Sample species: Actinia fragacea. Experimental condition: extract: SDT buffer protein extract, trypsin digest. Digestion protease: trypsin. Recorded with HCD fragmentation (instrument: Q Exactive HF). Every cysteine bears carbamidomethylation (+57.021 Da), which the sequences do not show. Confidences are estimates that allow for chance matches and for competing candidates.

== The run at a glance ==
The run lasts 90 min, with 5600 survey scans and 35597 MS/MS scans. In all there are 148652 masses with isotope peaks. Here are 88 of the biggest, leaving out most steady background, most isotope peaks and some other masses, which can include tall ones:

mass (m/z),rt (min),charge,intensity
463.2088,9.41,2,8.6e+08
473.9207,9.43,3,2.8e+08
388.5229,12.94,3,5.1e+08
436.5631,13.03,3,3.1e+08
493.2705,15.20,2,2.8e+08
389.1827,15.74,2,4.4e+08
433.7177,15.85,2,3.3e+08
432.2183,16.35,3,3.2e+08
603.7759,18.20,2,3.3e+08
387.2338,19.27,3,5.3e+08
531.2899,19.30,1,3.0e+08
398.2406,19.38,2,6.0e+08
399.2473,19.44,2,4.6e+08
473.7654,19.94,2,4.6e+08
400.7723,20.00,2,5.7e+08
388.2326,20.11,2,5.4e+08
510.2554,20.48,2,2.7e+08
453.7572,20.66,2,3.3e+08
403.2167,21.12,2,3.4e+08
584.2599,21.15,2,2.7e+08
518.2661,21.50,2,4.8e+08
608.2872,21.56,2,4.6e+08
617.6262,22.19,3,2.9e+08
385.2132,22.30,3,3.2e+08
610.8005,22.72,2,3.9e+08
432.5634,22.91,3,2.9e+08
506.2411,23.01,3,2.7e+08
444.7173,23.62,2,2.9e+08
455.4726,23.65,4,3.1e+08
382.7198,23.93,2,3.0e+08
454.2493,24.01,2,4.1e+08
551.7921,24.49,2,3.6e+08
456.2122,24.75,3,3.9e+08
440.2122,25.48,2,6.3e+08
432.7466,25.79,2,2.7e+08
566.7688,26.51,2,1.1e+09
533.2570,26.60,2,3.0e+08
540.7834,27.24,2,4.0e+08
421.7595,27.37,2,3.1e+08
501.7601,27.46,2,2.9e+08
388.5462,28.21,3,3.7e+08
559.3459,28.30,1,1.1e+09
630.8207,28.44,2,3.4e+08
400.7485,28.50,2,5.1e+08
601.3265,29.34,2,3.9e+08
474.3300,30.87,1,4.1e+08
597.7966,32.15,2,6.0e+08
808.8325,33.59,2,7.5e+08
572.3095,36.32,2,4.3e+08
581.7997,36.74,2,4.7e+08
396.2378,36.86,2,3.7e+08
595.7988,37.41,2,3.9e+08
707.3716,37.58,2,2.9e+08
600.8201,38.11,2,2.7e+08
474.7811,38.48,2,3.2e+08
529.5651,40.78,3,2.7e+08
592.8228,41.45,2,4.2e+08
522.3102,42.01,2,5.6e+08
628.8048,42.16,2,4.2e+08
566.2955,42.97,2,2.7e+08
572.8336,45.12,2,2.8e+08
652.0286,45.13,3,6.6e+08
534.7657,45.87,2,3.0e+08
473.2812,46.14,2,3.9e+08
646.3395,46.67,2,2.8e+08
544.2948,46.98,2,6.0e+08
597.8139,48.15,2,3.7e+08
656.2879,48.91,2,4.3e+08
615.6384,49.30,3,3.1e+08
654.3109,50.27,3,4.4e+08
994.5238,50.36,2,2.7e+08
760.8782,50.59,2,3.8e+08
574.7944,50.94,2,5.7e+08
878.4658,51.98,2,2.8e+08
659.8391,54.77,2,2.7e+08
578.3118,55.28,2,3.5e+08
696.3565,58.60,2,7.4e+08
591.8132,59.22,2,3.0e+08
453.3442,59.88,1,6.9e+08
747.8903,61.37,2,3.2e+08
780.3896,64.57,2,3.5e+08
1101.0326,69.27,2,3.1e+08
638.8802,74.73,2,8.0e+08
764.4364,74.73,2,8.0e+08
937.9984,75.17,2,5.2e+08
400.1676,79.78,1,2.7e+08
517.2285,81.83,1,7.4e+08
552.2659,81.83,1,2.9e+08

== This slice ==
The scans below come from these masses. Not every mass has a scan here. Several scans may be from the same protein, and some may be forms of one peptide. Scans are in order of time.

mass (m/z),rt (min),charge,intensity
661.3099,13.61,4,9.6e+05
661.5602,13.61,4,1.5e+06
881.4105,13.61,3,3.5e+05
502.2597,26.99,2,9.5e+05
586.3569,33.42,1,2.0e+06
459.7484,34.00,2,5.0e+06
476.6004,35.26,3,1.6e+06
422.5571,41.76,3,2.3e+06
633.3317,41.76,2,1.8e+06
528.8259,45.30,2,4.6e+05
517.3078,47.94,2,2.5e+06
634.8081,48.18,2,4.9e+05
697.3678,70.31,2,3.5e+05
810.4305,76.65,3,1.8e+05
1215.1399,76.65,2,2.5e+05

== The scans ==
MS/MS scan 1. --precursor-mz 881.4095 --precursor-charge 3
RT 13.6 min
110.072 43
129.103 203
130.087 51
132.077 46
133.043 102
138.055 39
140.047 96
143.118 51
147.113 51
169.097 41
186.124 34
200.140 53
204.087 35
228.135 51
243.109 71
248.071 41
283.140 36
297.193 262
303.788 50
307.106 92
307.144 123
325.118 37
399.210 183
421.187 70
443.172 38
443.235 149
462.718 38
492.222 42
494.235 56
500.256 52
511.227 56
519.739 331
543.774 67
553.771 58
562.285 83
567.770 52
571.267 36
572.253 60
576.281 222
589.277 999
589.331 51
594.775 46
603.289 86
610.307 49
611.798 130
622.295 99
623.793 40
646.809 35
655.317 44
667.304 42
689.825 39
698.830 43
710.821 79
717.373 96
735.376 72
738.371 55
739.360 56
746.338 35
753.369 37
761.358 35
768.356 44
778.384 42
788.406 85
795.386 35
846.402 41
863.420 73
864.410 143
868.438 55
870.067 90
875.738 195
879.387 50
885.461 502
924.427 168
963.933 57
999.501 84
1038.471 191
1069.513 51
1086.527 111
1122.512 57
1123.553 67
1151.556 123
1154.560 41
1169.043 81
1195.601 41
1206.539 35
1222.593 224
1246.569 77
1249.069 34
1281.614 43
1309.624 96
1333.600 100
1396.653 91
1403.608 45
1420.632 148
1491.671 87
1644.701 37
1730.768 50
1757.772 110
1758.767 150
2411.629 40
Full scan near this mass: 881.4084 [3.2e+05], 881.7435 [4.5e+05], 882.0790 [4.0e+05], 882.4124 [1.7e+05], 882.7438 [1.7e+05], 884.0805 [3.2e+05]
Ions assigned: y1 +K 147.11, y2 +C 307.14, y3 +N 421.19, y4 +A 492.22, y5 +P 589.28, y6 +K 717.37, y7 +A 788.41, y8 +P 885.46, y8(2+) 443.24, y9 +N 999.50, y9(2+) 500.26, y10(2+) +S 543.77, y11 +C 1246.57, y11(2+) 623.79, y12 +S 1333.60, y12(2+) 667.30, y13 +S 1420.63, y13(2+) 710.82, y14 +A 1491.67, y14(2+) 746.34, y21(2+) 1122.51, b2 +NQ 243.11, b3 +R 399.21, b5 +PN 610.31, b6 +Q 738.37, b7 +G 795.39, b8 +E 924.43, b8(2+) 462.72, b9 +N 1038.47, b9(2+) 519.74, b10 +L 1151.56, b10(2+) 576.28, b11 +A 1222.59, b11(2+) 611.80, b12 +S 1309.62, b12(2+) 655.32, b13 +S 1396.65, b13(2+) 698.83, b16 +CSN 1757.77, b16(2+) 879.39, y1-H2O 129.10, y1-NH3 130.09, y5-NH3 572.25, y8-NH3 868.44, y10-NH3 1069.51, y13-NH3 1403.61, b9-NH3(2+) 511.23, b10-NH3(2+) 567.77, b11-NH3(2+) 603.29, b12-NH3(2+) 646.81, b13-H2O(2+) 689.83, parent-NH3(3+) 875.74, int. PA 169.10, int. AK 200.14, int. NL 228.14, int. SC 248.07, int. NPA 283.14, int. PAK 297.19, int. PANC 443.17, Imm-C(cam) 133.04, b16 isotope 1758.77
Proposed sequence: NQRPNQGENLASSCSNPAKPANCK (99%)
Source protein: Spidroin-2-like (LOC116302443, A0A6P8ILU2, Actinia tenebrosa)

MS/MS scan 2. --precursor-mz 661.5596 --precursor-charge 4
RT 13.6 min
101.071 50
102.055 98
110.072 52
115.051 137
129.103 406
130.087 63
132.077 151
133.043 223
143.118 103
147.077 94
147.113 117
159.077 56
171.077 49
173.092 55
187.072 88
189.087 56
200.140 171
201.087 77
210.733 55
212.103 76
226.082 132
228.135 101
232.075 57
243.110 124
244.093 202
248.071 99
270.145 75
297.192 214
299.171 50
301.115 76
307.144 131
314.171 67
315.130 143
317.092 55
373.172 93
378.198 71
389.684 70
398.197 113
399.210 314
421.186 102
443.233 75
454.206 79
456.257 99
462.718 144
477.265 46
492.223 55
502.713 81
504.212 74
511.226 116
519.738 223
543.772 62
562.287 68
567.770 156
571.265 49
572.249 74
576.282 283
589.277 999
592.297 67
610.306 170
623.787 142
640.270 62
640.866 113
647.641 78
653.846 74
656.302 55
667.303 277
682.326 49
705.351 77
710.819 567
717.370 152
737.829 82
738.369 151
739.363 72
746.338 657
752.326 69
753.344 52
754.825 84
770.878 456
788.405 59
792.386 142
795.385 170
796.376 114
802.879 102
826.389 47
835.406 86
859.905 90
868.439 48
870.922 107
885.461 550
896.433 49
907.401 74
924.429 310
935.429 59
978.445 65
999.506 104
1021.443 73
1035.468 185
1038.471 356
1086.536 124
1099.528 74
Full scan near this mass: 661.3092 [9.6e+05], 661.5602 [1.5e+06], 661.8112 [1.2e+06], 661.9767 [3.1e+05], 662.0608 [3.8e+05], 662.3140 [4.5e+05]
Ions assigned: y1 +K 147.11, y2 +C 307.14, y3 +N 421.19, y4 +A 492.22, y5 +P 589.28, y6 +K 717.37, y7 +A 788.41, y8 +P 885.46, y8(2+) 443.23, y9 +N 999.51, y10 +S 1086.54, y10(2+) 543.77, y11(2+) +C 623.79, y12(2+) +S 667.30, y13(2+) +S 710.82, y14(2+) +A 746.34, y15(2+) +L 802.88, y16(2+) +N 859.91, b2 +NQ 243.11, b3 +R 399.21, b5 +PN 610.31, b6 +Q 738.37, b7 +G 795.39, b7(2+) 398.20, b8 +E 924.43, b8(2+) 462.72, b9 +N 1038.47, b9(2+) 519.74, b10(2+) +L 576.28, y1-H2O 129.10, y1-NH3 130.09, y5-NH3 572.25, y8-NH3 868.44, y14-NH3(2+) 737.83, b2-NH3 226.08, b5-H2O 592.30, b7-NH3(2+) 389.68, b8-NH3 907.40, b8-NH3(2+) 454.21, b9-NH3 1021.44, b9-NH3(2+) 511.23, b10-NH3(2+) 567.77, a8 896.43, int. AS 159.08, int. GE 187.07, int. AK 200.14, int. PN 212.10, int. NL 228.14, int. EN 244.09, int. SC 248.07, int. PAK 297.19, int. NLA 299.17, int. GEN 301.12, int. QGE 315.13, int. PNQGEN 640.27, Imm-Q 101.07, Imm-E 102.06, Imm-C(cam) 133.04
Proposed sequence: NQRPNQGENLASSCSNPAKPANCK selected as M+1 (99%)
Source protein: Spidroin-2-like (LOC116302443, A0A6P8ILU2, Actinia tenebrosa)

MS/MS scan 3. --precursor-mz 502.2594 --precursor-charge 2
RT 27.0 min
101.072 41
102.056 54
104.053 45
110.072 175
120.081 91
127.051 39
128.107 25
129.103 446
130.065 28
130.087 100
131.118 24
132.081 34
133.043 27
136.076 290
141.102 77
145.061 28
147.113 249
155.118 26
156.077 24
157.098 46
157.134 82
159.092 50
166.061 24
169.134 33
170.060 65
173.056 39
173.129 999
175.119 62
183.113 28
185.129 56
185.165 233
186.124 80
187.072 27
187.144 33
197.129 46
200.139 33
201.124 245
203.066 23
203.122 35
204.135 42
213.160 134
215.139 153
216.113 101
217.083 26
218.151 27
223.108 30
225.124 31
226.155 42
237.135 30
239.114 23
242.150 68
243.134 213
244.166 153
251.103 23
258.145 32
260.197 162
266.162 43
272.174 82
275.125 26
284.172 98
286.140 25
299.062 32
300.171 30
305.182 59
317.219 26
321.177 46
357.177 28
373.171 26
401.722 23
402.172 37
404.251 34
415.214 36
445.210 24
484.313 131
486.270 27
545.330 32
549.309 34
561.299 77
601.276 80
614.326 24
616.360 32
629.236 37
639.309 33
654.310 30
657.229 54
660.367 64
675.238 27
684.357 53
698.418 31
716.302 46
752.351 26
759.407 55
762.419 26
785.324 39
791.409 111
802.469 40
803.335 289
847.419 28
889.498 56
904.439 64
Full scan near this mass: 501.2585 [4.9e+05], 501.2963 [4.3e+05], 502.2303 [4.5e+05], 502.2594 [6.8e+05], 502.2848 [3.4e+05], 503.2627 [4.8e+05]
Ions assigned: y1 +K 147.11, y3 +SS 321.18, y6 +SYL 684.36, y7 +Y 847.42, y8 +G 904.44, b2 +VG 157.10, y1-NH3 130.09, a2 129.10, Imm-Y 136.08
Proposed sequence: VGYSYLSSK (98%)
Source protein: Dolichyl-diphosphooligosaccharide--protein glycosyltransferase 48 kDa subunit (LOC116293889, A0A6P8HLG9, Actinia tenebrosa)

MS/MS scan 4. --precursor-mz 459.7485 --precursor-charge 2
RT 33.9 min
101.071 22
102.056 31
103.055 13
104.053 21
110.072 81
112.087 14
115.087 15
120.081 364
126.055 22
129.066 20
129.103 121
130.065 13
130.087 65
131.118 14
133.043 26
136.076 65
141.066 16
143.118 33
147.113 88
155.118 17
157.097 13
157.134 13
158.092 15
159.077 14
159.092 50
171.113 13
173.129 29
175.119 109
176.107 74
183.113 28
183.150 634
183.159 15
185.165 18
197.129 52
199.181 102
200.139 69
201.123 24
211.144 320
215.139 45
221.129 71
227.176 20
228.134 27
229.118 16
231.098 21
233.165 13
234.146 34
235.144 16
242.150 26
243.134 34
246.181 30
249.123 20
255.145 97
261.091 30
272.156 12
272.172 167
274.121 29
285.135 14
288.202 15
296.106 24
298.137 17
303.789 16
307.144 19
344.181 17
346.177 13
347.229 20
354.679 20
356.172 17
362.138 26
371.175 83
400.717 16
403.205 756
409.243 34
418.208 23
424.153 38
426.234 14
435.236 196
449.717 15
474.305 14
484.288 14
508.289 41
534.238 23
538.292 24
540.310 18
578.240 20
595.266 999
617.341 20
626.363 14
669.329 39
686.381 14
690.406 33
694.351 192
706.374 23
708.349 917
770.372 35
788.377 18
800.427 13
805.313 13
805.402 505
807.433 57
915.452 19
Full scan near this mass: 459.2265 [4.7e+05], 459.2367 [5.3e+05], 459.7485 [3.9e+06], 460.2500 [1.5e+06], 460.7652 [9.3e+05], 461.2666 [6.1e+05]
Ions assigned: y1 +R 175.12, y2 +P 272.17, y3 +Y 435.24, y4 +C 595.27, y4(2+) 298.14, y5 +L 708.35, y5(2+) 354.68, y6 +P 805.40, y6(2+) 403.21, b2 +LP 211.14, y1-NH3 158.09, y2-NH3 255.15, y3-NH3 418.21, y4-NH3 578.24, y6-NH3 788.38, a2 183.15, int. LC 274.12, int. PLC 371.18, int. PLCY 534.24, Imm-R-NH3 112.09, Imm-C(cam) 133.04, Imm-Y 136.08
Proposed sequence: LPLCYPR (99%)
Source protein: Uncharacterized protein LOC116296753 (LOC116296753, A0A6P8I7L9, Actinia tenebrosa)

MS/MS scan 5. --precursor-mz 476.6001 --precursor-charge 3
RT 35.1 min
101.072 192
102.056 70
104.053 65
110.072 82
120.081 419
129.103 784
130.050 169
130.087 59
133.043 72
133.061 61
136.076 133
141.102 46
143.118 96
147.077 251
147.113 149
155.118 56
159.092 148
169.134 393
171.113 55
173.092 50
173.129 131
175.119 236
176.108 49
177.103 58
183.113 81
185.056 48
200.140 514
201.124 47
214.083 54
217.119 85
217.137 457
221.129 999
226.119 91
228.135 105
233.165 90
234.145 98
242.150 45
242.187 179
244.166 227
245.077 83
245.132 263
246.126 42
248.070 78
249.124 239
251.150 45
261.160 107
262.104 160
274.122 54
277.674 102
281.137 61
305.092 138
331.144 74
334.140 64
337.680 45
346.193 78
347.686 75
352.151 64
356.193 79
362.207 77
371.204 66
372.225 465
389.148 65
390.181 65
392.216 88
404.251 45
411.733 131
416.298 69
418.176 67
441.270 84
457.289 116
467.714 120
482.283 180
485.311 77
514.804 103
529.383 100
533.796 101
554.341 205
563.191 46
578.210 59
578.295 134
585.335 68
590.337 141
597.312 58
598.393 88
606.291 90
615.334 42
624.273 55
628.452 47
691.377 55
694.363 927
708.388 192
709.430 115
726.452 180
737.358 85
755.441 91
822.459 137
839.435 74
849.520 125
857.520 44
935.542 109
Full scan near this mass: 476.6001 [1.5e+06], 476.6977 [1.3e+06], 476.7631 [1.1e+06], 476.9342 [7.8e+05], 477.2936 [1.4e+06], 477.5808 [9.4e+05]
Ions assigned: y1 +R 175.12, y4 +AVH 482.28, y5 +D 597.31, y6 +P 694.36, y6(2+) 347.69, y7 +K 822.46, y7(2+) 411.73, y8 +I 935.54, y9(2+) +M 533.80, y10(2+) +L 590.34, b2 +TF 249.12, b3 +L 362.21, a2 221.13, Imm-M 104.05, Imm-H 110.07, Imm-F 120.08
Proposed sequence: TFLMIKPDAVHR (99%)
Source protein: Nucleoside diphosphate kinase (LOC116297553, A0A6P8IAB7, Actinia tenebrosa)

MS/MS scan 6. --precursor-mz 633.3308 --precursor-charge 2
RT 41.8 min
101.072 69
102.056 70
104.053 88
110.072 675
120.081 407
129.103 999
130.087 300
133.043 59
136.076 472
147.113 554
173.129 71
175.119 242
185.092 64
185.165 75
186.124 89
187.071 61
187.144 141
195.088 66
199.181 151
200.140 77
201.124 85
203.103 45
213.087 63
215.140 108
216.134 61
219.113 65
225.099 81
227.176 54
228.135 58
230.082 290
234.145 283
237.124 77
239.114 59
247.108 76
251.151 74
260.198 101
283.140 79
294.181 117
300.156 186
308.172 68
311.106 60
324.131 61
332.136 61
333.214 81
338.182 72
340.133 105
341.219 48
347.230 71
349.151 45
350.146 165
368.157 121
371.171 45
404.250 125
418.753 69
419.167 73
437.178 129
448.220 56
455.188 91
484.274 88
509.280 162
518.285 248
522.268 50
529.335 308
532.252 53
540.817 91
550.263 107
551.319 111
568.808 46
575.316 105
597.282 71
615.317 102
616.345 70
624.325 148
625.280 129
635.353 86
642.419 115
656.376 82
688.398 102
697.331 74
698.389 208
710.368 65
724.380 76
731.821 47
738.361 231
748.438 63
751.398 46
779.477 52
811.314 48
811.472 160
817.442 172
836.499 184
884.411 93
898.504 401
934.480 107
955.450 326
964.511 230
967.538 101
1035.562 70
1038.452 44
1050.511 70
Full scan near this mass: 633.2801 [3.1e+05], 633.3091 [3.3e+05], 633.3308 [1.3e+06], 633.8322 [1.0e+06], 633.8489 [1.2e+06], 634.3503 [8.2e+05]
Ions assigned: y1 +K 147.11, y2 +L 260.20, y3 +S 347.23, y4 +G 404.25, y5 +F 551.32, y6 +F 698.39, y7 +I 811.47, y8 +S 898.50, y9 +H 1035.56, y9(2+) 518.29, y10(2+) +T 568.81, b3 +ETH 368.16, b4 +S 455.19, y1-H2O 129.10, y1-NH3 130.09, y9-H2O(2+) 509.28, b2-H2O 213.09, b3-H2O 350.15, b4-H2O 437.18, b5-H2O 550.26, b6-H2O 697.33, a1 102.06, a2 203.10, parent-H2O(2+) 624.33, int. HSI 338.18, Imm-H 110.07, Imm-F 120.08
Proposed sequence: ETHSIFFGSLK (99%)
Source protein: Dolichyl-diphosphooligosaccharide--protein glycosyltransferase 48 kDa subunit (LOC116293889, A0A6P8HLG9, Actinia tenebrosa)
Likely interfering peptide: ADLMGHLPVVSK/2 at m/z 633.85, with b2 187.07, y2 234.15, b3 300.16, y3 333.21, y5 529.34, b6 625.28, y6 642.42, b7 738.36, y7 779.48, y8 836.50, b9 934.48, y9 967.54

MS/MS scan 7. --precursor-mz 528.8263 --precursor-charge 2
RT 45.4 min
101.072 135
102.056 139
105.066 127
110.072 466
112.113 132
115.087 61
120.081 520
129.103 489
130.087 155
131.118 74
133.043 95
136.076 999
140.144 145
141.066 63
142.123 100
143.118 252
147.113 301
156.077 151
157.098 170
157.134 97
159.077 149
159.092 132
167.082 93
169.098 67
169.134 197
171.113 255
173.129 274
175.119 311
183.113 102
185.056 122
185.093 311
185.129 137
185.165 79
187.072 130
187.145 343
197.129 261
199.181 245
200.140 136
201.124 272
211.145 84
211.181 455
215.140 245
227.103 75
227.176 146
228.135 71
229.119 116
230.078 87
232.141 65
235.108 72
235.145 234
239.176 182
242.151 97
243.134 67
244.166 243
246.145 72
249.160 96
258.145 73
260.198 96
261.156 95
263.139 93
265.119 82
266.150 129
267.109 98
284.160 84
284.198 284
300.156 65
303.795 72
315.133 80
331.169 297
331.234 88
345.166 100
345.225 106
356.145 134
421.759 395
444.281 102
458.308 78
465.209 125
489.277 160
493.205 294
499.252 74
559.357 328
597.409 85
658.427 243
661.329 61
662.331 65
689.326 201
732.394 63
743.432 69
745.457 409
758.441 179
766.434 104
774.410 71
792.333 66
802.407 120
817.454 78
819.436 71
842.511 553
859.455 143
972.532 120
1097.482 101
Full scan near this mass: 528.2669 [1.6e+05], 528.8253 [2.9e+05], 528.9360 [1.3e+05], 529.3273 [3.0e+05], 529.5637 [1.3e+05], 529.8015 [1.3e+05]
Ions assigned: y1 +R 175.12, y2 +G 232.14, y3 +L 345.23, y4 +I 458.31, y5 +T 559.36, y6 +V 658.43, y7 +S 745.46, y8 +P 842.51, y8(2+) 421.76, b2 +LT 215.14, b2-H2O 197.13, a2 187.15, a3 284.20, int. PSV-H2O 266.15, int. PSV 284.16
Proposed sequence: LTPSVTILGR (99%)
Source protein: Mannose-1-phosphate guanyltransferase alpha-B-like (LOC116288117, A0A6P8H5H4, Actinia tenebrosa)

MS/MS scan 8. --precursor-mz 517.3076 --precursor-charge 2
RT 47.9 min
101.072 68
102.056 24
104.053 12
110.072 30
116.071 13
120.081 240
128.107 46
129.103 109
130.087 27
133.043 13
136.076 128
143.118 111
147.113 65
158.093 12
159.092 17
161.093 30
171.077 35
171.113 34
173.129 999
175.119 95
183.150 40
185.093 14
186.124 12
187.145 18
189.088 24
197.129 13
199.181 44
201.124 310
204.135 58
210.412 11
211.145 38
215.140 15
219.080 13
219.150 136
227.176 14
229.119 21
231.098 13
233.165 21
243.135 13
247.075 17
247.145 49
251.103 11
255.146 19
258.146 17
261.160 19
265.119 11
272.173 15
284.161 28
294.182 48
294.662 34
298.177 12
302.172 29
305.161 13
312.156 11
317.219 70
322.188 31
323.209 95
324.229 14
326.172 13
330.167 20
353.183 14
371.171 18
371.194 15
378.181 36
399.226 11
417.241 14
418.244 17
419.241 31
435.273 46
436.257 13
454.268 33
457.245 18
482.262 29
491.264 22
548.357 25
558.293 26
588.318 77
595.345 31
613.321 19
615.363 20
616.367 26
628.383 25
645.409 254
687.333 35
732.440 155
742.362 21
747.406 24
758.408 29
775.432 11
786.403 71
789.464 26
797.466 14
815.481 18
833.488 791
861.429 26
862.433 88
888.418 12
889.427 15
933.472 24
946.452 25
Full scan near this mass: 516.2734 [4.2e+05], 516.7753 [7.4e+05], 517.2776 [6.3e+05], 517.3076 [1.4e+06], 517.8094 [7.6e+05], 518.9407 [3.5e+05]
Ions assigned: y1 +R 175.12, y2 +F 322.19, y3 +L 435.27, y4 +L 548.36, y5 +P 645.41, y5(2+) 323.21, y6 +S 732.44, y7 +T 833.49, b2 +TV 201.12, b3 +T 302.17, y1-NH3 158.09, y2-NH3 305.16, y3-NH3 418.24, y5-NH3 628.38, y7-H2O 815.48, b3-H2O 284.16, b4-H2O 371.19, a2 173.13, int. TS-CO 161.09, int. TS-H2O 171.08, int. PL-CO 183.15, int. SP 185.09, int. TS 189.09, int. LL-CO 199.18, int. PL 211.15, int. LL 227.18, int. LF-CO 233.17, int. LF 261.16, int. SPL 298.18, int. PLL 324.23, int. TSPL 399.23, Imm-F 120.08
Proposed sequence: TVTSPLLFR (99%)
Source protein: Dolichyl-diphosphooligosaccharide--protein glycosyltransferase 48 kDa subunit (LOC116293889, A0A6P8HLG9, Actinia tenebrosa)

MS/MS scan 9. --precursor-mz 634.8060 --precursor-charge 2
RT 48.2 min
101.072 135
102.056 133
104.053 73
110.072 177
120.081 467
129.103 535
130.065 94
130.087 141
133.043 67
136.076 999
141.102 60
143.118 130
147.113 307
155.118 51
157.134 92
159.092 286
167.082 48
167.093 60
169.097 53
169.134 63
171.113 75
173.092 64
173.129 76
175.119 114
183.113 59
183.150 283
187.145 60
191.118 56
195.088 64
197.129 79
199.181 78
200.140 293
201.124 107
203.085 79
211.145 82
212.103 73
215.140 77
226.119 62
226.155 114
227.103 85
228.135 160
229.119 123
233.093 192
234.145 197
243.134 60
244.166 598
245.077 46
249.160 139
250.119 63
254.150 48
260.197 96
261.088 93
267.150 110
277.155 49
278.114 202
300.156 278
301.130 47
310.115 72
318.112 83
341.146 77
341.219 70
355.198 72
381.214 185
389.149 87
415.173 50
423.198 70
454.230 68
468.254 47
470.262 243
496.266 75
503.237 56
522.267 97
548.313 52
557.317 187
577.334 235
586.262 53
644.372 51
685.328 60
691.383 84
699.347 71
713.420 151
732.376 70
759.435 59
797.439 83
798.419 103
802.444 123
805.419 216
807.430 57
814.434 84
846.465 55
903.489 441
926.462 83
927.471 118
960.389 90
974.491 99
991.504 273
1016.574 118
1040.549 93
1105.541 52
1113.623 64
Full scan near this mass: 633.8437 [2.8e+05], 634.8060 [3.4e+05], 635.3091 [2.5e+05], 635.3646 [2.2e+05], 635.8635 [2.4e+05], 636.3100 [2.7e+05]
Ions assigned: y1 +K 147.11, y2 +S 234.15, y3 +F 381.21, y5 +PV 577.33, y6 +N 691.38, y7 +N 805.42, y8 +W 991.50, y9 +N 1105.54, b2 +YN 278.11, y1-H2O 129.10, y1-NH3 130.09, b2-NH3 261.09, a2 250.12, int. NWN 415.17, Imm-F 120.08, Imm-Y 136.08, Imm-W 159.09
Proposed sequence: YNWNNPVFSK (99%)
Source protein: Spidroin-2-like (LOC116302443, A0A6P8ILU2, Actinia tenebrosa)

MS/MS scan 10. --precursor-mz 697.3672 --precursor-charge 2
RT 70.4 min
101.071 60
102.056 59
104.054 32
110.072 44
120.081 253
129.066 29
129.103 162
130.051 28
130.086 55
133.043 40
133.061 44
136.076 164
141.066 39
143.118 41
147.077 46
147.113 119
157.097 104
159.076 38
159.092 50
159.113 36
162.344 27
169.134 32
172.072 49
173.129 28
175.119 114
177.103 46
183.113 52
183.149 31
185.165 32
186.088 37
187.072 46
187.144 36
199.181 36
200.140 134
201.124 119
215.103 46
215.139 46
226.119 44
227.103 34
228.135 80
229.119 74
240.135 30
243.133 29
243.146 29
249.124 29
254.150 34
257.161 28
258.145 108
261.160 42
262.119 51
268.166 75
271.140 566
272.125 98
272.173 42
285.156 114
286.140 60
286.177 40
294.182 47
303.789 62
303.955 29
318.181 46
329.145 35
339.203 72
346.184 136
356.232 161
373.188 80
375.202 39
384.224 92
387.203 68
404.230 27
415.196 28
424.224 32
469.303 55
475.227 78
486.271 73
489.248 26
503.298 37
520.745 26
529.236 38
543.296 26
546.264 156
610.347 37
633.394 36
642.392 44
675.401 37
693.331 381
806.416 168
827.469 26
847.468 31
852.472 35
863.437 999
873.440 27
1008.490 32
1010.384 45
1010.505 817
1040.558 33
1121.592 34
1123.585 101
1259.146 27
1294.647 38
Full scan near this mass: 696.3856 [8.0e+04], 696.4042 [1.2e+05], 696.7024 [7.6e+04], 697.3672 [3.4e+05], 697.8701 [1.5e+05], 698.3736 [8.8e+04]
Ions assigned: y1 +R 175.12, y4 +GGG 346.18, y5 +E 475.23, y6 +A 546.26, y7 +F 693.33, y8 +L 806.42, y9 +G 863.44, y10 +F 1010.51, y11 +L 1123.59, y13 +GN 1294.65, b2 +VG 157.10, b3 +N 271.14, b4 +L 384.22, y6-NH3 529.24, a2 129.10, a3 243.15, a4 356.23, int. EG-CO 159.08, int. GN 172.07, int. EG 187.07, int. NL-CO 200.14, int. NL 228.14, int. LF 261.16, int. GNL 285.16, int. LFG 318.18, int. NLF 375.20, Imm-E 102.06, Imm-F 120.08
Proposed sequence: VGNLFGLFAEGGGR (99%)
Source protein: Uncharacterized protein LOC116291402 (LOC116291402, A0A6P8HP75, Actinia tenebrosa)

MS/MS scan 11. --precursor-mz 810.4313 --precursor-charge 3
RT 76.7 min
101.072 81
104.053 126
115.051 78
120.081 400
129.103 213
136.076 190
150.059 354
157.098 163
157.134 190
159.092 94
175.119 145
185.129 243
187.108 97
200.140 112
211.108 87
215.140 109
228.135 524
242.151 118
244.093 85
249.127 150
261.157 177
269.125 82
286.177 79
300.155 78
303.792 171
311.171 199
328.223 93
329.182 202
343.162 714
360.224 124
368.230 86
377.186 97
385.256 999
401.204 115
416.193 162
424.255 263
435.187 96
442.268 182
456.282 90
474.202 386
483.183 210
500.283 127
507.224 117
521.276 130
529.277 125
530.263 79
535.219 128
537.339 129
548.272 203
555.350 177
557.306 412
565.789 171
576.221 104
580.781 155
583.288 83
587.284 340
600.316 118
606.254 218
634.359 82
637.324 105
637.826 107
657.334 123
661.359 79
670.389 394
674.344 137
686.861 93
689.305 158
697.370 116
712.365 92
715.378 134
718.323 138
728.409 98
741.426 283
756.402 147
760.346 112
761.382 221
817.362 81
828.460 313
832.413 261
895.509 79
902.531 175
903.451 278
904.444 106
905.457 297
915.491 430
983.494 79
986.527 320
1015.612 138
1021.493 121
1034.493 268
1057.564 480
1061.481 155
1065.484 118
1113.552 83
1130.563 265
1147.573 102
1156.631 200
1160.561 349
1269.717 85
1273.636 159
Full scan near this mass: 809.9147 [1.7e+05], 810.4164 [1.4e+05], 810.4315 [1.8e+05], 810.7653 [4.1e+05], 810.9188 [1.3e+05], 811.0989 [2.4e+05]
Ions assigned: y1 +R 175.12, y3 +PL 385.26, y4 +D 500.28, y5 +G 557.31, y6 +I 670.39, y7 +A 741.43, y8 +S 828.46, y9 +S 915.49, y10 +A 986.53, y11 +A 1057.56, y12 +V 1156.63, y13 +L 1269.72, b2 +AI 185.13, b3 +T 286.18, b4 +D 401.20, b5 +F 548.27, b6 +I 661.36, b11 1061.48, b12 +V 1160.56, b13 +L 1273.64, y3-NH3 368.23, b5-H2O 530.26, a2 157.13, int. VAA 242.15, int. VAAS 329.18, int. IDGG 343.16, Imm-F 120.08
Proposed sequence: AITDFIDGGGNVLVAASSAIGDPLR (99%)
Source protein: Dolichyl-diphosphooligosaccharide--protein glycosyltransferase 48 kDa subunit (LOC116293889, A0A6P8HLG9, Actinia tenebrosa)

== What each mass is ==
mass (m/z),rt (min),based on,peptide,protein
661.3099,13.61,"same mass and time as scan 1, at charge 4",NQRPNQGENLASSCSNPAKPANCK,Spidroin-2-like (A0A6P8ILU2)
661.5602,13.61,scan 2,NQRPNQGENLASSCSNPAKPANCK selected as M+1,Spidroin-2-like (A0A6P8ILU2)
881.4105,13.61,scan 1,NQRPNQGENLASSCSNPAKPANCK,Spidroin-2-like (A0A6P8ILU2)
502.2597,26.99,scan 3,VGYSYLSSK,Dolichyl-diphosphooligosaccharide--protein glycosyltransferase 48 kDa subunit (A0A6P8HLG9)
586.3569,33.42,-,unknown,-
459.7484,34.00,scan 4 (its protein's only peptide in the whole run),LPLCYPR,Uncharacterized protein LOC116296753 (A0A6P8I7L9) (rests on one peptide)
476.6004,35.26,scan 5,TFLMIKPDAVHR,Nucleoside diphosphate kinase (A0A6P8IAB7)
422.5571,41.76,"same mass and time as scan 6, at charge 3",ETHSIFFGSLK,Dolichyl-diphosphooligosaccharide--protein glycosyltransferase 48 kDa subunit (A0A6P8HLG9)
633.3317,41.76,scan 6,ETHSIFFGSLK,Dolichyl-diphosphooligosaccharide--protein glycosyltransferase 48 kDa subunit (A0A6P8HLG9)
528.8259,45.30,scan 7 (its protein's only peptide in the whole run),LTPSVTILGR,Mannose-1-phosphate guanyltransferase alpha-B-like (A0A6P8H5H4) (rests on one peptide)
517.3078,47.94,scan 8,TVTSPLLFR,Dolichyl-diphosphooligosaccharide--protein glycosyltransferase 48 kDa subunit (A0A6P8HLG9)
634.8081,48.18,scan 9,YNWNNPVFSK,Spidroin-2-like (A0A6P8ILU2)
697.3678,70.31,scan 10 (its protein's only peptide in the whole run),VGNLFGLFAEGGGR,Uncharacterized protein LOC116291402 (A0A6P8HP75) (rests on one peptide)
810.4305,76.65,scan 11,AITDFIDGGGNVLVAASSAIGDPLR,Dolichyl-diphosphooligosaccharide--protein glycosyltransferase 48 kDa subunit (A0A6P8HLG9)
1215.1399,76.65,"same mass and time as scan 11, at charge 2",AITDFIDGGGNVLVAASSAIGDPLR,Dolichyl-diphosphooligosaccharide--protein glycosyltransferase 48 kDa subunit (A0A6P8HLG9)

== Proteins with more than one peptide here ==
- Scans 1, 2 and 9: 2 peptides of Spidroin-2-like (LOC116302443, A0A6P8ILU2, Actinia tenebrosa). These scans cover residues 292-315 and 328-337 of its 394 residues.
- Scans 3, 6, 8 and 11: 4 peptides of Dolichyl-diphosphooligosaccharide--protein glycosyltransferase 48 kDa subunit (LOC116293889, A0A6P8HLG9, Actinia tenebrosa). These scans cover residues 41-51, 98-122, 173-181 and 381-389 of its 442 residues.